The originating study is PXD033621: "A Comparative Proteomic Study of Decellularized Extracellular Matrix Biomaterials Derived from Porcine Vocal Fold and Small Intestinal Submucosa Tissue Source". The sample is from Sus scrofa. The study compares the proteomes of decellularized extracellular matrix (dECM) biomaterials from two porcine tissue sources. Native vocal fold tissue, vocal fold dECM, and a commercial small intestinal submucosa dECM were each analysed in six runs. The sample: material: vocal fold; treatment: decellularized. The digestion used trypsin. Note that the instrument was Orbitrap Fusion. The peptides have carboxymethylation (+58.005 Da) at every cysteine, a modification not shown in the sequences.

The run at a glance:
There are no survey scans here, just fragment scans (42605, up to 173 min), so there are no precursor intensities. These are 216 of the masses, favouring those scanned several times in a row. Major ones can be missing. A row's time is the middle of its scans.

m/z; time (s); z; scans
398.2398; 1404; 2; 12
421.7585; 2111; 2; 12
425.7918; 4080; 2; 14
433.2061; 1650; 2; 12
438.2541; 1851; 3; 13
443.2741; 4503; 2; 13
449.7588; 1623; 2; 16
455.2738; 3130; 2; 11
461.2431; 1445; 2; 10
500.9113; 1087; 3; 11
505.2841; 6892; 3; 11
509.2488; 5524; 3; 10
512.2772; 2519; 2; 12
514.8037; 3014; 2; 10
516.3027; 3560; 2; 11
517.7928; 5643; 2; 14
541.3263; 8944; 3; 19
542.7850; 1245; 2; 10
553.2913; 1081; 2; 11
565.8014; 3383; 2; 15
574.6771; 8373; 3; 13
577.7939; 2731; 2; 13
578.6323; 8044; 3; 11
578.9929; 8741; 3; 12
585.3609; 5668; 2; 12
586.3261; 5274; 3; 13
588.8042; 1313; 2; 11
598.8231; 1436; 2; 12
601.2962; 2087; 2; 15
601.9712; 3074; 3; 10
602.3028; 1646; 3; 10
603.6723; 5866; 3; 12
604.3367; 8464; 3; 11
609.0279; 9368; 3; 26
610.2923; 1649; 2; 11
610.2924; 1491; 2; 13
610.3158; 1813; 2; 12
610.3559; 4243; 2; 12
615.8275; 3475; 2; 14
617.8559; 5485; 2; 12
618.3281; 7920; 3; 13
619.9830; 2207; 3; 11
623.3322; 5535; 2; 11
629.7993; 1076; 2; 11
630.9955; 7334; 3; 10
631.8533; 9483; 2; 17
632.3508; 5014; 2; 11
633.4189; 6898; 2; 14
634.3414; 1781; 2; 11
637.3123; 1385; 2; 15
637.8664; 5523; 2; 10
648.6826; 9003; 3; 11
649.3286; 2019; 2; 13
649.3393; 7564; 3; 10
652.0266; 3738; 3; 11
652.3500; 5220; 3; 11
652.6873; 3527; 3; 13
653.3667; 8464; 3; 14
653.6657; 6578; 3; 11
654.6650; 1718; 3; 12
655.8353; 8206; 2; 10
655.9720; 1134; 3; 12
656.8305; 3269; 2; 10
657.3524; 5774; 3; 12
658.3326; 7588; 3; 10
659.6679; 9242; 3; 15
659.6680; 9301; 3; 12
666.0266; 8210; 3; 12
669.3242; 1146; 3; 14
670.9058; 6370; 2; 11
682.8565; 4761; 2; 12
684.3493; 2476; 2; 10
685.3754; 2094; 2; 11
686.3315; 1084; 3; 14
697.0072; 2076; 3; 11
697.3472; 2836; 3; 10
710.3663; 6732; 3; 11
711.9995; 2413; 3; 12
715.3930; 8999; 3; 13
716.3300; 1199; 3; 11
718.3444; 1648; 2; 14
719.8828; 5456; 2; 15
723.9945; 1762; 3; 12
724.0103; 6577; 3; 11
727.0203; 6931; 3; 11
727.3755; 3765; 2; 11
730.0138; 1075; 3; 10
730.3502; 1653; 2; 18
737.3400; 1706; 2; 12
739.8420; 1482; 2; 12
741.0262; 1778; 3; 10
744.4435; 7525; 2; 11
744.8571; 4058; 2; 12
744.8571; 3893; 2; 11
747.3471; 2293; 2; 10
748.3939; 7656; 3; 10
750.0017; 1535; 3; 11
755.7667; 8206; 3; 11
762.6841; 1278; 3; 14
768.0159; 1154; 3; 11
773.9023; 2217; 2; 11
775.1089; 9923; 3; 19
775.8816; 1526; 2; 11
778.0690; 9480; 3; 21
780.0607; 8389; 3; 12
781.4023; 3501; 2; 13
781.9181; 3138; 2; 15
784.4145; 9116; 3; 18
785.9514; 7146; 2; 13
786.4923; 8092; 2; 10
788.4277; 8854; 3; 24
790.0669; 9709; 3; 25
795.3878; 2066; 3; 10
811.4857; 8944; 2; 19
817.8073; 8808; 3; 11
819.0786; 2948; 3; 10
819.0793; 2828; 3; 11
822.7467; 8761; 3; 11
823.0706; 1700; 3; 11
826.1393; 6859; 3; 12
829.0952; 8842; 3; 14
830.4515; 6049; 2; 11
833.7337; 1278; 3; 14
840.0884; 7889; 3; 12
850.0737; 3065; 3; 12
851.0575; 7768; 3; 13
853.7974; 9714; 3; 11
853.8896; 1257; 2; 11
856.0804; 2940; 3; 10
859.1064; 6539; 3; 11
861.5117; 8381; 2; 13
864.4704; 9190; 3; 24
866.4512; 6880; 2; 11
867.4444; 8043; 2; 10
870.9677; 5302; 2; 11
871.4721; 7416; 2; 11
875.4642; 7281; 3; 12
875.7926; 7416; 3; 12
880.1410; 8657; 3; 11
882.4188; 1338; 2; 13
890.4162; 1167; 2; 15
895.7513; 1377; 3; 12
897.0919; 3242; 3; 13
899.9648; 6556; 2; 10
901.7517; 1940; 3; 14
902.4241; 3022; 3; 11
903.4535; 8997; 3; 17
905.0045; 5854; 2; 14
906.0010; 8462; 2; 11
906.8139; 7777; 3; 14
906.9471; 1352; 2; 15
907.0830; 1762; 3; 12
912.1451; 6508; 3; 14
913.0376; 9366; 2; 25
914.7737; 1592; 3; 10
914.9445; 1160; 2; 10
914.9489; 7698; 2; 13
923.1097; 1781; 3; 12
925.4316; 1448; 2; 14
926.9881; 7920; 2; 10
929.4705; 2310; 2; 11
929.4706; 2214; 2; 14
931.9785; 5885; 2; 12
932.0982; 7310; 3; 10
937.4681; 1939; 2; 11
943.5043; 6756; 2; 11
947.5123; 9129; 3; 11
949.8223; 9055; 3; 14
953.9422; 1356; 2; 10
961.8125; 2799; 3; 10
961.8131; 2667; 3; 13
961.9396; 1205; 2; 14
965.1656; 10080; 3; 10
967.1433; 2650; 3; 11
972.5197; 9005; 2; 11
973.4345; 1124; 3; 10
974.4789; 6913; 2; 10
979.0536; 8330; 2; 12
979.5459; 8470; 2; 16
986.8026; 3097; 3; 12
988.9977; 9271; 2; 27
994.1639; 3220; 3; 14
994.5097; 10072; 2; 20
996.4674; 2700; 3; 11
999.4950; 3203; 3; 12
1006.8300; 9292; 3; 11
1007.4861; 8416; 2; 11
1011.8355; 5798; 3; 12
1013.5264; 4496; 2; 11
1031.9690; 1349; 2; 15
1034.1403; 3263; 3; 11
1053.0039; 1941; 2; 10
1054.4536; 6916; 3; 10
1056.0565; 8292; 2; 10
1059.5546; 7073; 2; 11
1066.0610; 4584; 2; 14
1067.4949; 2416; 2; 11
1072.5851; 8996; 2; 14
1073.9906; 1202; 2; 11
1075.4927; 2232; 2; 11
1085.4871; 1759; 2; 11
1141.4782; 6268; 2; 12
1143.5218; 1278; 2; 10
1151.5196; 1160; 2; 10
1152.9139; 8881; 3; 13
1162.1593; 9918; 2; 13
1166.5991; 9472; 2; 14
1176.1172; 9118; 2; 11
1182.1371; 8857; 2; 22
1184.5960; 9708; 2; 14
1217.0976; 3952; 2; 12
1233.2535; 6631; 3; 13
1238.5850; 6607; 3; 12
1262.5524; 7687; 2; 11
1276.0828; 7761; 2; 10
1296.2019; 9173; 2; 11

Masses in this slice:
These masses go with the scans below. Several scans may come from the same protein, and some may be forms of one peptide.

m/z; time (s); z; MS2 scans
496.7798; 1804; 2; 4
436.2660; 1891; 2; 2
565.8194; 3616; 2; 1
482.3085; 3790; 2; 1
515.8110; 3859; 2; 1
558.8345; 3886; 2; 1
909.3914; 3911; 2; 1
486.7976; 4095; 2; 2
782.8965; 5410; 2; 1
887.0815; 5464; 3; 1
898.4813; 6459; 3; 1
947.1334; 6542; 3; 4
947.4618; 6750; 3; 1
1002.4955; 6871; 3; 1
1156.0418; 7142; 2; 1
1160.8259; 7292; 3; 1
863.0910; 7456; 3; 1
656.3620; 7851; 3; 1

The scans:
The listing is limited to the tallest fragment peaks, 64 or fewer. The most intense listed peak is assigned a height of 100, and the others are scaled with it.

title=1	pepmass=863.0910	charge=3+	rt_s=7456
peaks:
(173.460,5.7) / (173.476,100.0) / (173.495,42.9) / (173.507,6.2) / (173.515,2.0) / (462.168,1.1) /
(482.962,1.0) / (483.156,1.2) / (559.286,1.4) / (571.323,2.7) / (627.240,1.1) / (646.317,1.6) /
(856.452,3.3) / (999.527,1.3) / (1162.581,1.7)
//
Assigned peaks: 856.45 y8; 646.32 y6; 559.29 y5
Candidate peptides:
1. LLPASFPCIFGPGEDQPLSPEASR at M+1 (60%)
Source protein: 5-oxoprolinase, ATP-hydrolysing (A0A8D0V9D6), if the peptide is right

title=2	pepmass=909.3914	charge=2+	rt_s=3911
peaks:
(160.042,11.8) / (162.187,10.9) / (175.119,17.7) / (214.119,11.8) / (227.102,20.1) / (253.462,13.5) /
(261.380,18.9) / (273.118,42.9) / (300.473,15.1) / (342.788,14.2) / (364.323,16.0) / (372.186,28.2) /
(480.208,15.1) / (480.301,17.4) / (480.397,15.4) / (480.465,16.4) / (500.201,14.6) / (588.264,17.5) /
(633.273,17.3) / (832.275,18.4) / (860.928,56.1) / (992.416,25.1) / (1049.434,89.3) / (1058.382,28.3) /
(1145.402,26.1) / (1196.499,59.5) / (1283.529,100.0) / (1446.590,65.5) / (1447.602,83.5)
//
Assigned peaks: 1283.53 y12; 1049.43 y10; 1447.60 y13 isotope; 1446.59 y13; 1196.50 y11; 273.12 b3; 372.19 b4; 992.42 y9; 175.12 y1; 633.27 y12-H2O 2+
Candidate peptides:
1. SGQVYSFGCNDEGALGR (90%)
Source protein: Regulator of chromosome condensation (RCC1, A0A4X1TIQ9)

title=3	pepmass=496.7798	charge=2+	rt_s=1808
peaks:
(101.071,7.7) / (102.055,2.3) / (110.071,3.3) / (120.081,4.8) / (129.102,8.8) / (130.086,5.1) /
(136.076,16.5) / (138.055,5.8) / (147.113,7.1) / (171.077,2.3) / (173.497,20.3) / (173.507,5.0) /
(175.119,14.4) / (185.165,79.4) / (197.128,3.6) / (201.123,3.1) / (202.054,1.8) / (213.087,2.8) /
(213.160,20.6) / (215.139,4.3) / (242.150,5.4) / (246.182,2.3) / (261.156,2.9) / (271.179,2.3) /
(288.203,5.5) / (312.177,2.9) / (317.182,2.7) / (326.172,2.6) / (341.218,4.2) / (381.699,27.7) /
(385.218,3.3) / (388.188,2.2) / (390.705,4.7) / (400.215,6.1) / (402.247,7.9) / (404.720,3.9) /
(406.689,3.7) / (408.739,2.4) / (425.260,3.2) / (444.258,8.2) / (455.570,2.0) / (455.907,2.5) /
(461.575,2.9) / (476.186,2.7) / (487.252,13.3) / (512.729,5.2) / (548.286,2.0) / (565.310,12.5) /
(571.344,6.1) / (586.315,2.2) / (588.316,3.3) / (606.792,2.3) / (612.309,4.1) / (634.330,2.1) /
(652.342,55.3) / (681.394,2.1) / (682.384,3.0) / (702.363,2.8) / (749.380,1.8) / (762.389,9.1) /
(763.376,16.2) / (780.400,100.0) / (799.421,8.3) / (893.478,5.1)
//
Assigned peaks: 780.40 y6; 185.17 a2; 652.34 y5; 381.70 y6-H2O 2+; 213.16 b2; 136.08 imm Y; 763.38 y6-NH3; 175.12 y1; 565.31 y4; 762.39 y6-H2O; 402.25 y3; 101.07 imm Q; 288.20 y2; 242.15 internal IQ; 893.48 y7; 390.71 y6 2+; 341.22 b3; 385.22 y3-NH3; 271.18 y2-NH3; 634.33 y5-H2O; 548.29 y4-NH3
Candidate peptides:
1. VIQSYNIR (99%)
Source protein: F-actin cross-linking protein (ACTN2, F1RHL9)

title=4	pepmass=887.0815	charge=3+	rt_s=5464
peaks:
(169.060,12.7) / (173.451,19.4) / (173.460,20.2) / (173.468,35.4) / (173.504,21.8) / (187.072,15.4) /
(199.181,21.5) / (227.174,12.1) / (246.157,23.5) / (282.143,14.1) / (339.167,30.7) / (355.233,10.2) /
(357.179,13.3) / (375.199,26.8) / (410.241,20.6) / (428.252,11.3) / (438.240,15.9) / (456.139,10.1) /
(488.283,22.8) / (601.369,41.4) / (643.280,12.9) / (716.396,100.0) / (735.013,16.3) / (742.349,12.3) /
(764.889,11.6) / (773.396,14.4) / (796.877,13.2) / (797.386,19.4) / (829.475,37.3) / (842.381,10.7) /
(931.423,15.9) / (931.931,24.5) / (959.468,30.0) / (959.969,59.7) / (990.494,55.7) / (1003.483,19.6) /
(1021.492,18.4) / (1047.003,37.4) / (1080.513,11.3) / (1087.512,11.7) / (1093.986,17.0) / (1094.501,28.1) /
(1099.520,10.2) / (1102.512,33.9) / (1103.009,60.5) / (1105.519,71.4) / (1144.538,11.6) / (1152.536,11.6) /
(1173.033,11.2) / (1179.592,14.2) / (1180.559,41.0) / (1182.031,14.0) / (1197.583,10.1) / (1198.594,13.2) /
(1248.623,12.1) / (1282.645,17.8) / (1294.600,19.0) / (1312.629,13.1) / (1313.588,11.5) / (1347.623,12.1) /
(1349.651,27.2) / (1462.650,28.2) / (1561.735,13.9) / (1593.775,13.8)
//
Assigned peaks: 716.40 y6; 1105.52 y9; 1103.01 y18 2+ isotope; 990.49 y8; 601.37 y5; 1180.56 y20 2+; 829.48 y7; 1102.51 y18 2+; 339.17 b4-H2O; 1462.65 y12; 375.20 y3; 931.93 y15 2+ isotope; 246.16 y2; 488.28 y4; 199.18 internal LI-CO; 1294.60 b12-H2O; 1093.99 y18-NH3 2+; 931.42 y15 2+; 438.24 b5-H2O; 187.07 b2; 1179.59 b11-H2O; 282.14 b3-H2O; 1561.74 y13; 357.18 b4; 1198.59 b11 isotope; 1312.63 b12; 169.06 b2-H2O; 1347.62 y11; 227.17 internal LI; 1087.51 y9-H2O; 1080.51 b10-H2O; 1197.58 b11
Candidate peptides:
1. EGLGVNEVHYVDNQDCIDLIEAR (99%)
Source protein: Unconventional myosin-VI (MYO6, Q29122)

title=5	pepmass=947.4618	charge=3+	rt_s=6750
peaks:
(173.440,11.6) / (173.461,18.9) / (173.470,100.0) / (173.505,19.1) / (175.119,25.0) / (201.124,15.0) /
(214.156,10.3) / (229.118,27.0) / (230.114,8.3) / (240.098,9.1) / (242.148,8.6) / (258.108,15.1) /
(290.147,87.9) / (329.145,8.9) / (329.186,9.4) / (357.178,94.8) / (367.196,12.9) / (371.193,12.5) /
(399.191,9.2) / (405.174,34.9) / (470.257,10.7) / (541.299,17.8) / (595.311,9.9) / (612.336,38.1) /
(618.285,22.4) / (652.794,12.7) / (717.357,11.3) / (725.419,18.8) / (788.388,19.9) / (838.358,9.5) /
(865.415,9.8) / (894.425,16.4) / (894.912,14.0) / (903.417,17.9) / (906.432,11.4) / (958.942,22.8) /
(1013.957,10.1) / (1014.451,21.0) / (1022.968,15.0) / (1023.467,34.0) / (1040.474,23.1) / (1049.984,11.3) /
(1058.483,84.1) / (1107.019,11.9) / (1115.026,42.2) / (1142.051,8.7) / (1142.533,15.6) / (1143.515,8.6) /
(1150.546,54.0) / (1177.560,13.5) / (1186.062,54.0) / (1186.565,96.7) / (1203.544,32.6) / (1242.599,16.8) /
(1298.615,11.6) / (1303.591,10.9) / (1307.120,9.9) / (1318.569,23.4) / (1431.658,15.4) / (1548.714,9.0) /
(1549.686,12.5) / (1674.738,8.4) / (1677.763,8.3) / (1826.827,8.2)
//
Assigned peaks: 1186.57 y21 2+ isotope; 357.18 b3; 290.15 y2; 1058.48 y18 2+; 1150.55 y20 2+; 1186.06 y21 2+; 1115.03 y19 2+; 612.34 b6; 405.17 y3; 1023.47 y17 2+ isotope; 1203.54 y10; 229.12 b2; 175.12 y1; 1318.57 y11; 1040.47 y9; 958.94 y16 2+; 618.29 y5; 1014.45 y17-NH3 2+; 788.39 y7; 725.42 b7; 903.42 y8; 541.30 b5; 1242.60 y22 2+; 1431.66 y12; 258.11 internal EQ; 1022.97 y17 2+; 201.12 a2; 1177.56 y21-NH3 2+; 371.19 internal EQI; 717.36 y6; 470.26 b4; 214.16 internal QI-CO; 1013.96 y17-H2O 2+; 595.31 b6-NH3; 329.19 a3; 240.10 internal EQ-H2O; 329.15 internal AQE; 242.15 internal QI; 1674.74 y14; 230.11 internal EQ-CO
Candidate peptides:
1. VEQIAAIAQELNELDYHDAVNVN(deam)DR (99%)
Source protein: F-actin cross-linking protein (ACTN2, F1RHL9)

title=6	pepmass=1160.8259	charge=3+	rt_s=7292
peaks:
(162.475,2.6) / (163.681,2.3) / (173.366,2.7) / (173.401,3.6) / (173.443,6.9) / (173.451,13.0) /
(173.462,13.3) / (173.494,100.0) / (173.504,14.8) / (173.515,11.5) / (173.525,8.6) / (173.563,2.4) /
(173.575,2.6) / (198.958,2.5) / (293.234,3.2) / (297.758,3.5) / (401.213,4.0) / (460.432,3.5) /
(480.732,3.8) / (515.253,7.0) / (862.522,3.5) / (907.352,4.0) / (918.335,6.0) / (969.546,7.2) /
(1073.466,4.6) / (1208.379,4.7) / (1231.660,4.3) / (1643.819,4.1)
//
Assigned peaks: 969.55 y8; 515.25 y4; 918.34 b8; 1208.38 b10; 1231.66 y10; 1643.82 y14; 401.21 y3
Candidate peptides:
1. HDDSSDNFCEADDIQSPDAEYVDLLLNPER (60%)
Source protein: ERO1-like protein alpha (ERO1A, B6CVD7), if the peptide is right

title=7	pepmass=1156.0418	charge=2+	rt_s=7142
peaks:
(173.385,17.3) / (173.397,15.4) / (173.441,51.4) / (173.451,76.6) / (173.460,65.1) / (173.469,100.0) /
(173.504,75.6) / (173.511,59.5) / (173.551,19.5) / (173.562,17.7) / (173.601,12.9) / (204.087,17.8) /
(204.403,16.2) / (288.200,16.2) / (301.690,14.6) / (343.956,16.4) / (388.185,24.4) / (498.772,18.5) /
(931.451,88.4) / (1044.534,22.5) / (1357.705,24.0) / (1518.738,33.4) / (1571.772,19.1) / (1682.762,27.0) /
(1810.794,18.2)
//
Assigned peaks: 931.45 y8; 1518.74 y13; 388.19 b4; 1357.71 y12; 1044.53 y9; 1810.79 y15; 288.20 y2
Candidate peptides:
1. STQALEYCAELLGLDQDDLR (90%)
Source protein: a variant or close relative of Unconventional myosin-VI (MYO6, Q29122)

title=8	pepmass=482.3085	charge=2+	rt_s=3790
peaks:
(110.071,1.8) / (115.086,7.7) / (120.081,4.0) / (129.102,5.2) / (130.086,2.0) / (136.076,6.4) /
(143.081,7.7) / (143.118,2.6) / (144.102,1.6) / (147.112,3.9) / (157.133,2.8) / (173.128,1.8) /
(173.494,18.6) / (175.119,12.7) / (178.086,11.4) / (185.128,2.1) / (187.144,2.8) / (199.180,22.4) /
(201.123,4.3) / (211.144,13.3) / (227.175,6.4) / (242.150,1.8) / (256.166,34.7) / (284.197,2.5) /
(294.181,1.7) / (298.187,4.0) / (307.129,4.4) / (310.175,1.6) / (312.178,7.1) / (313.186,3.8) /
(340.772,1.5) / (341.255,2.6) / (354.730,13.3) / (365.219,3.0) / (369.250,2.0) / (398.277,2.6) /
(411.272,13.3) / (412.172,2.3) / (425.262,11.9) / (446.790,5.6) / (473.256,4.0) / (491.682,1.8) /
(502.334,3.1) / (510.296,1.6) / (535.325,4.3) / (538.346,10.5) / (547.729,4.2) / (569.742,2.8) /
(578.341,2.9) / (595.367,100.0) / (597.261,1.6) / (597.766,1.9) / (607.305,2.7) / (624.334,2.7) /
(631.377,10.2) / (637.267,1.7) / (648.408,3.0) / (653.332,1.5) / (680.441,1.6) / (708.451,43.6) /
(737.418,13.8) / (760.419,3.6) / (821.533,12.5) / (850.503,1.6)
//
Assigned peaks: 595.37 y5; 708.45 y6; 256.17 b3; 199.18 internal LL-CO; 411.27 y7 2+; 354.73 y6 2+; 175.12 y1; 821.53 y7; 425.26 y3; 538.35 y4; 115.09 a2; 143.08 b2; 312.18 y2; 227.18 internal LL; 446.79 y8 2+; 298.19 y5 2+; 578.34 y5-NH3; 157.13 internal AL-CO; 341.26 a4; 284.20 internal LLG; 185.13 internal AL; 369.25 b4; 110.07 imm H
Candidate peptides:
1. AALLGLLHR (99%)
Source protein: Trifunctional enzyme subunit beta, mitochondrial (HADHB, A0A8D1Q0S6)

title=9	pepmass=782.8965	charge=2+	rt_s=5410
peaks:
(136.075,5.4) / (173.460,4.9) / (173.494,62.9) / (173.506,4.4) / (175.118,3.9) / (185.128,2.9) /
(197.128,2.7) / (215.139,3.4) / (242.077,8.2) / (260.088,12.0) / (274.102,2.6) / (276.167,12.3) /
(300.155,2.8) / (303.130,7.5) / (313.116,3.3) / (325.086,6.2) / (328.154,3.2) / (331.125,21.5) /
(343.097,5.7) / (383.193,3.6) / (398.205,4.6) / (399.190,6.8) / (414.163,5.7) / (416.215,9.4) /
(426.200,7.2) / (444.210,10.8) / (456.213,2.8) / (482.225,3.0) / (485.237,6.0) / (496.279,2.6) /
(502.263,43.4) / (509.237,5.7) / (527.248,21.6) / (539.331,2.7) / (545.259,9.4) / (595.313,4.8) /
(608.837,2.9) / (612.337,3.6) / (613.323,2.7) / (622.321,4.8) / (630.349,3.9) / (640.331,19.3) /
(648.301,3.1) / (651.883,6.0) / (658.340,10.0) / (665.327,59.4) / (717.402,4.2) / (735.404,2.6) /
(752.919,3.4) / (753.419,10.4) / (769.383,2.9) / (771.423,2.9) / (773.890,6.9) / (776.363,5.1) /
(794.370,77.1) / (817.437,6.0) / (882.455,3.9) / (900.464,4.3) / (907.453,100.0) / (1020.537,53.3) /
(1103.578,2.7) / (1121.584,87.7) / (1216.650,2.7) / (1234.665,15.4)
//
Assigned peaks: 907.45 y7; 1121.58 y9; 794.37 y6; 665.33 y5; 1020.54 y8; 502.26 y4; 527.25 b6-H2O; 331.13 b4; 640.33 b7-H2O; 1234.67 y10; 276.17 y2; 260.09 b3; 444.21 b5; 753.42 b8-H2O; 658.34 b7; 416.22 a5; 545.26 b6; 242.08 b3-H2O; 303.13 a4; 426.20 b5-H2O; 773.89 p-H2O 2+; 485.24 y4-NH3; 136.08 imm Y; 776.36 y6-H2O; 900.46 b9; 175.12 y1; 882.46 b9-H2O; 630.35 a7; 215.14 internal LT; 313.12 b4-H2O; 648.30 y5-NH3; 771.42 b8; 185.13 internal AL; 608.84 y10-H2O 2+; 300.16 internal DAL; 1103.58 y9-H2O; 1216.65 y10-H2O; 197.13 internal LT-H2O; 274.10 internal SDA
Candidate peptides:
1. GSDALTLLEYPETR (99%)
Source protein: CDK5 regulatory subunit associated protein 3 (CDK5RAP3, A0A8W4FHR0)

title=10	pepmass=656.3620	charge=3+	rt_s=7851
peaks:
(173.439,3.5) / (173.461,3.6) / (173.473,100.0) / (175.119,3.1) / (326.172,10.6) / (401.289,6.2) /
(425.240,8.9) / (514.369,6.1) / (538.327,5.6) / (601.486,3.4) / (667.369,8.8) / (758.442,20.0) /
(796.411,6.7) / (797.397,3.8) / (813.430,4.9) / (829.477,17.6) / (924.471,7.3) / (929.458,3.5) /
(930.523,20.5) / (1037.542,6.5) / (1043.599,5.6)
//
Assigned peaks: 930.52 y8; 758.44 y6; 829.48 y7; 326.17 b3; 425.24 b4; 667.37 b6; 924.47 b8; 796.41 b7; 1037.54 b9; 401.29 y3; 514.37 y4; 538.33 b5; 1043.60 y9; 175.12 y1
Candidate peptides:
1. DPLVLEEQLTADEILIR (99%)
Source protein: Glutaryl-CoA dehydrogenase, mitochondrial (GCDH, P81140)

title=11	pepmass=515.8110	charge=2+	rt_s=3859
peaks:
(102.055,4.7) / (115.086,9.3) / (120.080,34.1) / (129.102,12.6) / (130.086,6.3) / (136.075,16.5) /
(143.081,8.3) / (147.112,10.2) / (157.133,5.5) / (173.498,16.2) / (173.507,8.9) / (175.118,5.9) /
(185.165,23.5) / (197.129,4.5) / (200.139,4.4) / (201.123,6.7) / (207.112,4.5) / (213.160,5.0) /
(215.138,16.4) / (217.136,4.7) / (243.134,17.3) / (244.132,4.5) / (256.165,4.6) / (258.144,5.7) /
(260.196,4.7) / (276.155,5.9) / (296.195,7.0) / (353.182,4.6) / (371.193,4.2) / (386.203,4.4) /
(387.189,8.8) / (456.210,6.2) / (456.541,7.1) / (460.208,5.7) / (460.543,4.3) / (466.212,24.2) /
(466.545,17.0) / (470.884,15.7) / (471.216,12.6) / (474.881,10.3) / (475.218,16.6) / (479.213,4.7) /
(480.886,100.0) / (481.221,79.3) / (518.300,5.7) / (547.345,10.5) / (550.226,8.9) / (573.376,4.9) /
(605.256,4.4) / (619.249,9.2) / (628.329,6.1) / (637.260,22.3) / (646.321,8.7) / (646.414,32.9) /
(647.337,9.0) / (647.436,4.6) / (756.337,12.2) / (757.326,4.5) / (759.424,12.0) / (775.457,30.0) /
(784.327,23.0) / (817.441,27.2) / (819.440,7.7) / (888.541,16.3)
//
Assigned peaks: 646.41 y6; 775.46 y7; 888.54 y8; 129.10 y1-H2O; 547.35 y5; 147.11 y1; 115.09 a2; 143.08 b2; 130.09 y1-NH3; 102.06 imm E; 260.20 y2; 256.17 b3
Candidate peptides:
1. AALEVSSIIK (99%)
Source protein: ADP-ribosylation factor GTPase-activating protein 3 (A0A8D1ZB02)
Likely co-fragmented peptide: DRYDSFIELQEK (3+, m/z 514.92): 276.16 y2; 550.23 b4; 637.26 b5; 759.42 y6; 784.33 b6

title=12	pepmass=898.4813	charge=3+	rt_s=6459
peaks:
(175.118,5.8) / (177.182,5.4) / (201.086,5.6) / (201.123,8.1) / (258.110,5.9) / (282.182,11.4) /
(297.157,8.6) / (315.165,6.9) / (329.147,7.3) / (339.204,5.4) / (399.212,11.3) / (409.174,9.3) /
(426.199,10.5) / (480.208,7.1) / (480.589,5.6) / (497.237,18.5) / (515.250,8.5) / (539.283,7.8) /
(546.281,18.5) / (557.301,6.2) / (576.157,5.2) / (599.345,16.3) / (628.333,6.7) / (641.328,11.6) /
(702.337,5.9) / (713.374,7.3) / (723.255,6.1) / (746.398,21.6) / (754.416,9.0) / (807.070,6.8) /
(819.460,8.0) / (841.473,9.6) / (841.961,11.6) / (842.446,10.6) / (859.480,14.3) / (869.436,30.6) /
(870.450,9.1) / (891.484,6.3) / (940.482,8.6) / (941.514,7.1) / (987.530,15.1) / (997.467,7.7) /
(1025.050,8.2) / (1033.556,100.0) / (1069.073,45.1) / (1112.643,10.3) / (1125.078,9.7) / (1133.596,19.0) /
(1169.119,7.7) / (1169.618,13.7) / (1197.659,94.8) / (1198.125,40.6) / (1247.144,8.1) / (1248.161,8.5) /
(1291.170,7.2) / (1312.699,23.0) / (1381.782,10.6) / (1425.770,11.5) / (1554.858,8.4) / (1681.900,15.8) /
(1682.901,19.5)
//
Assigned peaks: 1033.56 y19 2+; 1197.66 y10; 1069.07 y20 2+; 1312.70 y11; 746.40 y6; 1682.90 y15 isotope; 1133.60 y21 2+; 546.28 y4; 599.35 y10 2+; 1681.90 y15; 987.53 y8; 859.48 y7; 1169.62 y22 2+ isotope; 1425.77 y12; 282.18 b3-H2O; 399.21 y3; 842.45 y7-NH3; 1125.08 y21-NH3 2+; 841.47 y7-H2O; 1025.05 y19-NH3 2+; 201.12 b2; 1247.14 y24 2+; 539.28 b6-H2O; 1169.12 y22 2+; 329.15 internal GAEA; 941.51 y17 2+; 315.17 internal SVGA; 628.33 b7; 557.30 b6; 258.11 internal GAE; 175.12 y1; 201.09 internal AE; 339.20 b4-H2O
Candidate peptides:
1. ISVGAEAPSTVGAQLDPIQLSIFSHR (99%)
Source protein: 5-oxoprolinase, ATP-hydrolysing (A0A8D0V9D6)

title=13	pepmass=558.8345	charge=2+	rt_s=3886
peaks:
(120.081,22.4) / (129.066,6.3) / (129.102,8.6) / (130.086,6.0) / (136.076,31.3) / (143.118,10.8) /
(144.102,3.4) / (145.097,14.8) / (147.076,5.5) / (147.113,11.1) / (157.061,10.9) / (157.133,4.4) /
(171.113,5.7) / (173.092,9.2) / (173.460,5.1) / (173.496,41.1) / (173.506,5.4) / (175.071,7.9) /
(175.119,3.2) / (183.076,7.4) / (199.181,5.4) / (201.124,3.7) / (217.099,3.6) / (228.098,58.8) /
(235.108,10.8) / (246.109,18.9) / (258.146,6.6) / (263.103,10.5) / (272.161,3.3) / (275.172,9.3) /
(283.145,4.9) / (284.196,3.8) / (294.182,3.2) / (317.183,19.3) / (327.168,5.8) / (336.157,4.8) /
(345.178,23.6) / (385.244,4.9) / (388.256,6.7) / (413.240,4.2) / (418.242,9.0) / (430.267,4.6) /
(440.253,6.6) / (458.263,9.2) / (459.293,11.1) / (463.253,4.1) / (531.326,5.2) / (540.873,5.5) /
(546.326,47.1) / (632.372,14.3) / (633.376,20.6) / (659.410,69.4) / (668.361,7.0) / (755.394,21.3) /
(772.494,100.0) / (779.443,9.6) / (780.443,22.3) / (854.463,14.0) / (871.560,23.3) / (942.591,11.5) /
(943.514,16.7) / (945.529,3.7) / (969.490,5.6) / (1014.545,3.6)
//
Assigned peaks: 772.49 y7; 659.41 y6; 228.10 b3-H2O; 546.33 y5; 345.18 b4; 871.56 y8; 317.18 a4; 246.11 b3; 942.59 y9; 459.29 y4; 147.11 y1; 157.06 b2-H2O; 143.12 internal AV-CO; 275.17 y2; 458.26 b5; 129.10 y1-H2O; 175.07 b2; 388.26 y3; 440.25 b5-H2O; 258.15 y2-NH3; 130.09 y1-NH3; 327.17 b4-H2O; 171.11 internal AV; 147.08 a2; 385.24 internal LLSA; 430.27 a5; 284.20 internal AVL; 201.12 internal LS; 272.16 internal LSA
Candidate peptides:
1. SSAVLLSALQK (99%)
Source protein: Unconventional myosin-VI (MYO6, Q29122)
Likely co-fragmented peptide: FDVSSTSVFK (2+, m/z 558.78): 263.10 b2; 294.18 y2; 668.36 y6; 755.39 y7; 854.46 y8; 969.49 y9

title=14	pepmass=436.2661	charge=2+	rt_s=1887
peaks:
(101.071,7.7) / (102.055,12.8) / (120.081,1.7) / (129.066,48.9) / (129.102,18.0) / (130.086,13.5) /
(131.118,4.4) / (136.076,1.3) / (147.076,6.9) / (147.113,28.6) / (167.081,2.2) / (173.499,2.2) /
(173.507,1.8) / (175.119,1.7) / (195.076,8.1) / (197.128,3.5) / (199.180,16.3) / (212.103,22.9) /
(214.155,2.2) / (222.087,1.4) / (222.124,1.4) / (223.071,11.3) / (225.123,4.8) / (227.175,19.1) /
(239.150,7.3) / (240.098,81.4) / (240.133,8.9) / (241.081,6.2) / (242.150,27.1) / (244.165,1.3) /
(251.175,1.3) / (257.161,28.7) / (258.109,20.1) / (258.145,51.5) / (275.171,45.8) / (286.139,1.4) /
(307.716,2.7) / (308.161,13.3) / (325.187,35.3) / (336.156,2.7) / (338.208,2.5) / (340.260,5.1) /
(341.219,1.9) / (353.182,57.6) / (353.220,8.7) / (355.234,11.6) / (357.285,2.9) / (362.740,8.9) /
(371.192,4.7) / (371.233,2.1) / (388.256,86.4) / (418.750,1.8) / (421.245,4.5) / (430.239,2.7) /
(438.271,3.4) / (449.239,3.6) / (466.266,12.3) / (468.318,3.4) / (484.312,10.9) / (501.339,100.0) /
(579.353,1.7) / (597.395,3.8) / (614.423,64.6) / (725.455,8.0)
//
Assigned peaks: 501.34 y4; 388.26 y3; 240.10 b2-H2O; 614.42 y5; 353.18 b3-H2O; 258.15 y2-NH3; 275.17 y2; 257.16 y2-H2O; 147.11 y1; 242.15 internal QI; 258.11 b2; 227.18 internal IL; 129.10 y1-H2O; 199.18 internal IL-CO; 130.09 y1-NH3; 102.06 a1; 466.27 b4-H2O; 355.23 internal QIL; 484.31 y4-NH3; 725.46 y6-NH3; 101.07 imm Q; 241.08 b2-NH3; 340.26 internal ILL; 371.19 b3; 597.40 y5-NH3; 468.32 internal QILL; 307.72 y5 2+; 214.16 internal QI-CO; 371.23 y3-NH3; 579.35 b5-H2O; 251.18 y4 2+
Candidate peptides:
1. EQILLQK (99%)
Source protein: F-actin cross-linking protein (ACTN2, F1RHL9)

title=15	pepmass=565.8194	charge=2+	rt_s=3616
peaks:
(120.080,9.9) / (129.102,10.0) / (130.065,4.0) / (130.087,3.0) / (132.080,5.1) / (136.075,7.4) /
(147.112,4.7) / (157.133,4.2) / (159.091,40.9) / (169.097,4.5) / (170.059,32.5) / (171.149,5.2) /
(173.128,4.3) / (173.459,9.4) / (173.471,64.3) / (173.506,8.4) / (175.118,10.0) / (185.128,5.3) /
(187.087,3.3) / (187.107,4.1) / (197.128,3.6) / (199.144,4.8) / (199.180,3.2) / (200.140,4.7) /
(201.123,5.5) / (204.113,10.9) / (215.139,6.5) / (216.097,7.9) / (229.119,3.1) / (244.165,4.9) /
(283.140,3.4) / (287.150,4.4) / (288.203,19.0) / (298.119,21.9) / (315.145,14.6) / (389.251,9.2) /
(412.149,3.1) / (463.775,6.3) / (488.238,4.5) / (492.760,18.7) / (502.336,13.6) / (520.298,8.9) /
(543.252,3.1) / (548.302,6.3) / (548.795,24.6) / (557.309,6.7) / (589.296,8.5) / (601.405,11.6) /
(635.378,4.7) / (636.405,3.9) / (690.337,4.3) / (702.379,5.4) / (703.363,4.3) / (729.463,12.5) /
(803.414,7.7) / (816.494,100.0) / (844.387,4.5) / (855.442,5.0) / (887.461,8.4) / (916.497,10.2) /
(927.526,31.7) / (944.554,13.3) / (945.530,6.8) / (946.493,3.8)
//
Assigned peaks: 816.49 y7; 159.09 imm W; 927.53 y8-NH3; 298.12 b2-NH3; 288.20 y2; 315.15 b2; 502.34 y4; 944.55 y8; 729.46 y6; 601.41 y5; 175.12 y1; 389.25 y3; 216.10 internal QS; 557.31 p-NH3 2+; 215.14 internal LT; 463.78 y8-H2O 2+; 287.15 a2; 197.13 internal LT-H2O
Candidate peptides:
1. WQSQVLTIR (99%)
Source protein: CDK5 regulatory subunit associated protein 3 (CDK5RAP3, A0A8W4FHR0)

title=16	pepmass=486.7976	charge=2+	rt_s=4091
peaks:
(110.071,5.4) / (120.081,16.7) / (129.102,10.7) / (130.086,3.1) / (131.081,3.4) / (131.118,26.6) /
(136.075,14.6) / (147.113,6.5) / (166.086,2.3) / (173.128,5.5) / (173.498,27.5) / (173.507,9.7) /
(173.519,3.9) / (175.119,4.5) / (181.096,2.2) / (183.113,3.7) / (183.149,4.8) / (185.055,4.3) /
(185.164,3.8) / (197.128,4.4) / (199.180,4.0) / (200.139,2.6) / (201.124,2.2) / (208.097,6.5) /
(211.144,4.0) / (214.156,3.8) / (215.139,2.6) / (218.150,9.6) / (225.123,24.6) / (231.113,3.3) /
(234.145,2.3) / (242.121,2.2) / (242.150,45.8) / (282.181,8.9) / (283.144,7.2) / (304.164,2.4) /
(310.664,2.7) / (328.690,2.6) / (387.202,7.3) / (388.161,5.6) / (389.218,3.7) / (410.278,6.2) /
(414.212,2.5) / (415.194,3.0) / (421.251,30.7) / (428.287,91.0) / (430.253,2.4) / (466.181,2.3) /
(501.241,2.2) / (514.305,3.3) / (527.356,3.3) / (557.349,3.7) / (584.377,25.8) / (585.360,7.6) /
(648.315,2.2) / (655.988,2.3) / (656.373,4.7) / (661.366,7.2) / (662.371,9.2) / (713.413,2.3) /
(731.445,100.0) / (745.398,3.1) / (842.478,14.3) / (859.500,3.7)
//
Assigned peaks: 731.45 y7; 428.29 y4; 242.15 b2; 584.38 y6; 225.12 b2-NH3; 120.08 imm F; 842.48 y8-NH3; 129.10 y1-H2O; 218.15 y2; 282.18 internal PLA; 147.11 y1; 410.28 y4-H2O; 183.15 internal PL-CO; 197.13 internal VP; 211.14 internal PL; 214.16 a2; 389.22 b3; 859.50 y8; 527.36 y5; 130.09 y1-NH3; 200.14 y2-H2O; 430.25 y8 2+; 304.16 internal FGV; 201.12 y2-NH3
Candidate peptides:
1. IQFGVPLAK (99%)
Source protein: Glutaryl-CoA dehydrogenase, mitochondrial (GCDH, P81140)

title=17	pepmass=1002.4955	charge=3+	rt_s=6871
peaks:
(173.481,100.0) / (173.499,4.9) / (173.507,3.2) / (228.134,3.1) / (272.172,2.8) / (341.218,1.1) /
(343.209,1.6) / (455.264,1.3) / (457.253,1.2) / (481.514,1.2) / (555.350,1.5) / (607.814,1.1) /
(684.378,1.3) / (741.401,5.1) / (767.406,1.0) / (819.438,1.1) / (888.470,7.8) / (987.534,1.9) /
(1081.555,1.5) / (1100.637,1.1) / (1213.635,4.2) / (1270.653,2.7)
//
Assigned peaks: 888.47 y8; 741.40 y7; 1213.64 y11; 228.13 b2; 272.17 y2; 1270.65 y12; 987.53 y9; 343.21 y3; 1081.56 b11; 455.26 b4; 684.38 y6; 457.25 y4; 341.22 b3; 767.41 b7
Candidate peptides:
1. VQINPSQGSAVFDFSGTGPEVFGNLNAPR (99%)
Source protein: 5-oxoprolinase, ATP-hydrolysing (A0A8D0V9D6)

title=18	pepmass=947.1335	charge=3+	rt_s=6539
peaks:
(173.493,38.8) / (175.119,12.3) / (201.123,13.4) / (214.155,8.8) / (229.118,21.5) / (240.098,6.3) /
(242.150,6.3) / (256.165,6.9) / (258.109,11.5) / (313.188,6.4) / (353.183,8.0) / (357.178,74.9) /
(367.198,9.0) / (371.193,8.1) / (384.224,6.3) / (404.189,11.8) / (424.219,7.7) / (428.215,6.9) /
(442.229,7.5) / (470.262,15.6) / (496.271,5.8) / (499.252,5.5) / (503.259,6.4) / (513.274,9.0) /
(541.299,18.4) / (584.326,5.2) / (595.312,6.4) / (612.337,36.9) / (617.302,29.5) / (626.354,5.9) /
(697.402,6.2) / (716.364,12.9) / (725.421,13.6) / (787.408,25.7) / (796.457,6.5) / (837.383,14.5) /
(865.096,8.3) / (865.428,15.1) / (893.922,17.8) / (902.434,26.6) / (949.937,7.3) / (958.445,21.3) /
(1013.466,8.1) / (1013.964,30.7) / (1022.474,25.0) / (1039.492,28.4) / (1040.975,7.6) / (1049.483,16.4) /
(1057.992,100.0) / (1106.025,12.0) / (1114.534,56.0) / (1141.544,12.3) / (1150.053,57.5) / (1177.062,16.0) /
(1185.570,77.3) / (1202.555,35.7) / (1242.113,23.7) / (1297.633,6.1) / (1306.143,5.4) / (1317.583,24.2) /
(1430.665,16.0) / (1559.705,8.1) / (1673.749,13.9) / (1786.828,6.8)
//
Against scan 5, this peptide measures about 0.98 Da lighter. Recurring here: that scan's b2, b3, b4, b5, b6, b7 and y1. Moved by the same mass: scan 5's y3 to 404.19, y5 to 617.30, y6 to 716.36, y7 to 787.41, y8 to 902.43.
Assigned peaks: 1057.99 y18 2+; 1185.57 y21 2+; 357.18 b3; 1150.05 y20 2+; 1114.53 y19 2+; 612.34 b6; 1202.56 y10; 1013.96 y17-NH3 2+; 617.30 y5; 1039.49 y9; 902.43 y8; 787.41 y7; 1022.47 y17 2+; 1317.58 y11; 1242.11 y22 2+; 229.12 b2; 958.45 y16 2+; 541.30 b5; 893.92 y15 2+; 1049.48 y18-NH3 2+; 1177.06 y21-NH3 2+; 1430.67 y12; 470.26 b4; 837.38 y14 2+; 1673.75 y14; 725.42 b7; 201.12 a2; 716.36 y6; 175.12 y1; 1141.54 y20-NH3 2+; 1106.03 y19-NH3 2+; 404.19 y3; 258.11 internal EQ; 214.16 internal QI-CO; 1013.47 y17-H2O 2+; 1559.71 y13; 371.19 internal EQI; 353.18 internal EQI-H2O; 442.23 internal EQIA; 949.94 y16-NH3 2+; 256.17 internal IAA; 1786.83 y15; 796.46 b8; 313.19 internal QIA; 503.26 y4; 595.31 b6-NH3; 242.15 internal QI; 384.22 internal QIAA; 240.10 internal EQ-H2O; 1297.63 y23-NH3 2+; 1306.14 y23 2+
Candidate peptides:
1. VEQIAAIAQELNELDYHDAVNVNDR (99%)
Source protein: F-actin cross-linking protein (ACTN2, F1RHL9)

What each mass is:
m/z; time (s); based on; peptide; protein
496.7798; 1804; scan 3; VIQSYNIR; ACTN2
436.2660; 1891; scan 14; EQILLQK; ACTN2
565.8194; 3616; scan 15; WQSQVLTIR; CDK5RAP3
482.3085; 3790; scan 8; AALLGLLHR; HADHB
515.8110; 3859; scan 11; AALEVSSIIK; ADP-ribosylation factor GTPase-activating protein 3 (A0A8D1ZB02)
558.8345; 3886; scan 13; SSAVLLSALQK; MYO6
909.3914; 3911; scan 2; SGQVYSFGCNDEGALGR; RCC1
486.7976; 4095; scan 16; IQFGVPLAK; GCDH
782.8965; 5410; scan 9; GSDALTLLEYPETR; CDK5RAP3
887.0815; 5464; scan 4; EGLGVNEVHYVDNQDCIDLIEAR; MYO6
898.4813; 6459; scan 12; ISVGAEAPSTVGAQLDPIQLSIFSHR; 5-oxoprolinase, ATP-hydrolysing (A0A8D0V9D6)
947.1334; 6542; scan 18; VEQIAAIAQELNELDYHDAVNVNDR; ACTN2
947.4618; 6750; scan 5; VEQIAAIAQELNELDYHDAVNVN(deam)DR; ACTN2
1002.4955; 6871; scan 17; VQINPSQGSAVFDFSGTGPEVFGNLNAPR; 5-oxoprolinase, ATP-hydrolysing (A0A8D0V9D6)
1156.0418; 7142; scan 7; STQALEYCAELLGLDQDDLR; a variant or close relative of MYO6
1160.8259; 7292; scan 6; HDDSSDNFCEADDIQSPDAEYVDLLLNPER (uncertain); ERO1A, if the peptide is right
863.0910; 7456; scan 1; LLPASFPCIFGPGEDQPLSPEASR at M+1 (uncertain); 5-oxoprolinase, ATP-hydrolysing (A0A8D0V9D6), if the peptide is right
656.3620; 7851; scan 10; DPLVLEEQLTADEILIR; GCDH

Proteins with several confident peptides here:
- Scans 3, 5, 14 and 18: 3 peptides of F-actin cross-linking protein (ACTN2, F1RHL9). These scans cover residues 421-427, 458-482 and 585-592 of its 894 residues.
- Scans 4, 7 and 13: 3 peptides of Unconventional myosin-VI (MYO6, Q29122) or of its close relatives.
- Scans 9 and 15: 2 peptides of CDK5 regulatory subunit associated protein 3 (CDK5RAP3, A0A8W4FHR0). These scans cover residues 28-36 and 334-347 of its 511 residues.
- Scans 10 and 16: 2 peptides of Glutaryl-CoA dehydrogenase, mitochondrial (GCDH, P81140). These scans cover residues 21-37 and 290-298 of its 408 residues.
- Scans 12 and 17: 2 peptides of 5-oxoprolinase, ATP-hydrolysing (A0A8D0V9D6). These scans cover residues 997-1022 and 1278-1306 of its 1566 residues. Scan 1 may belong here too.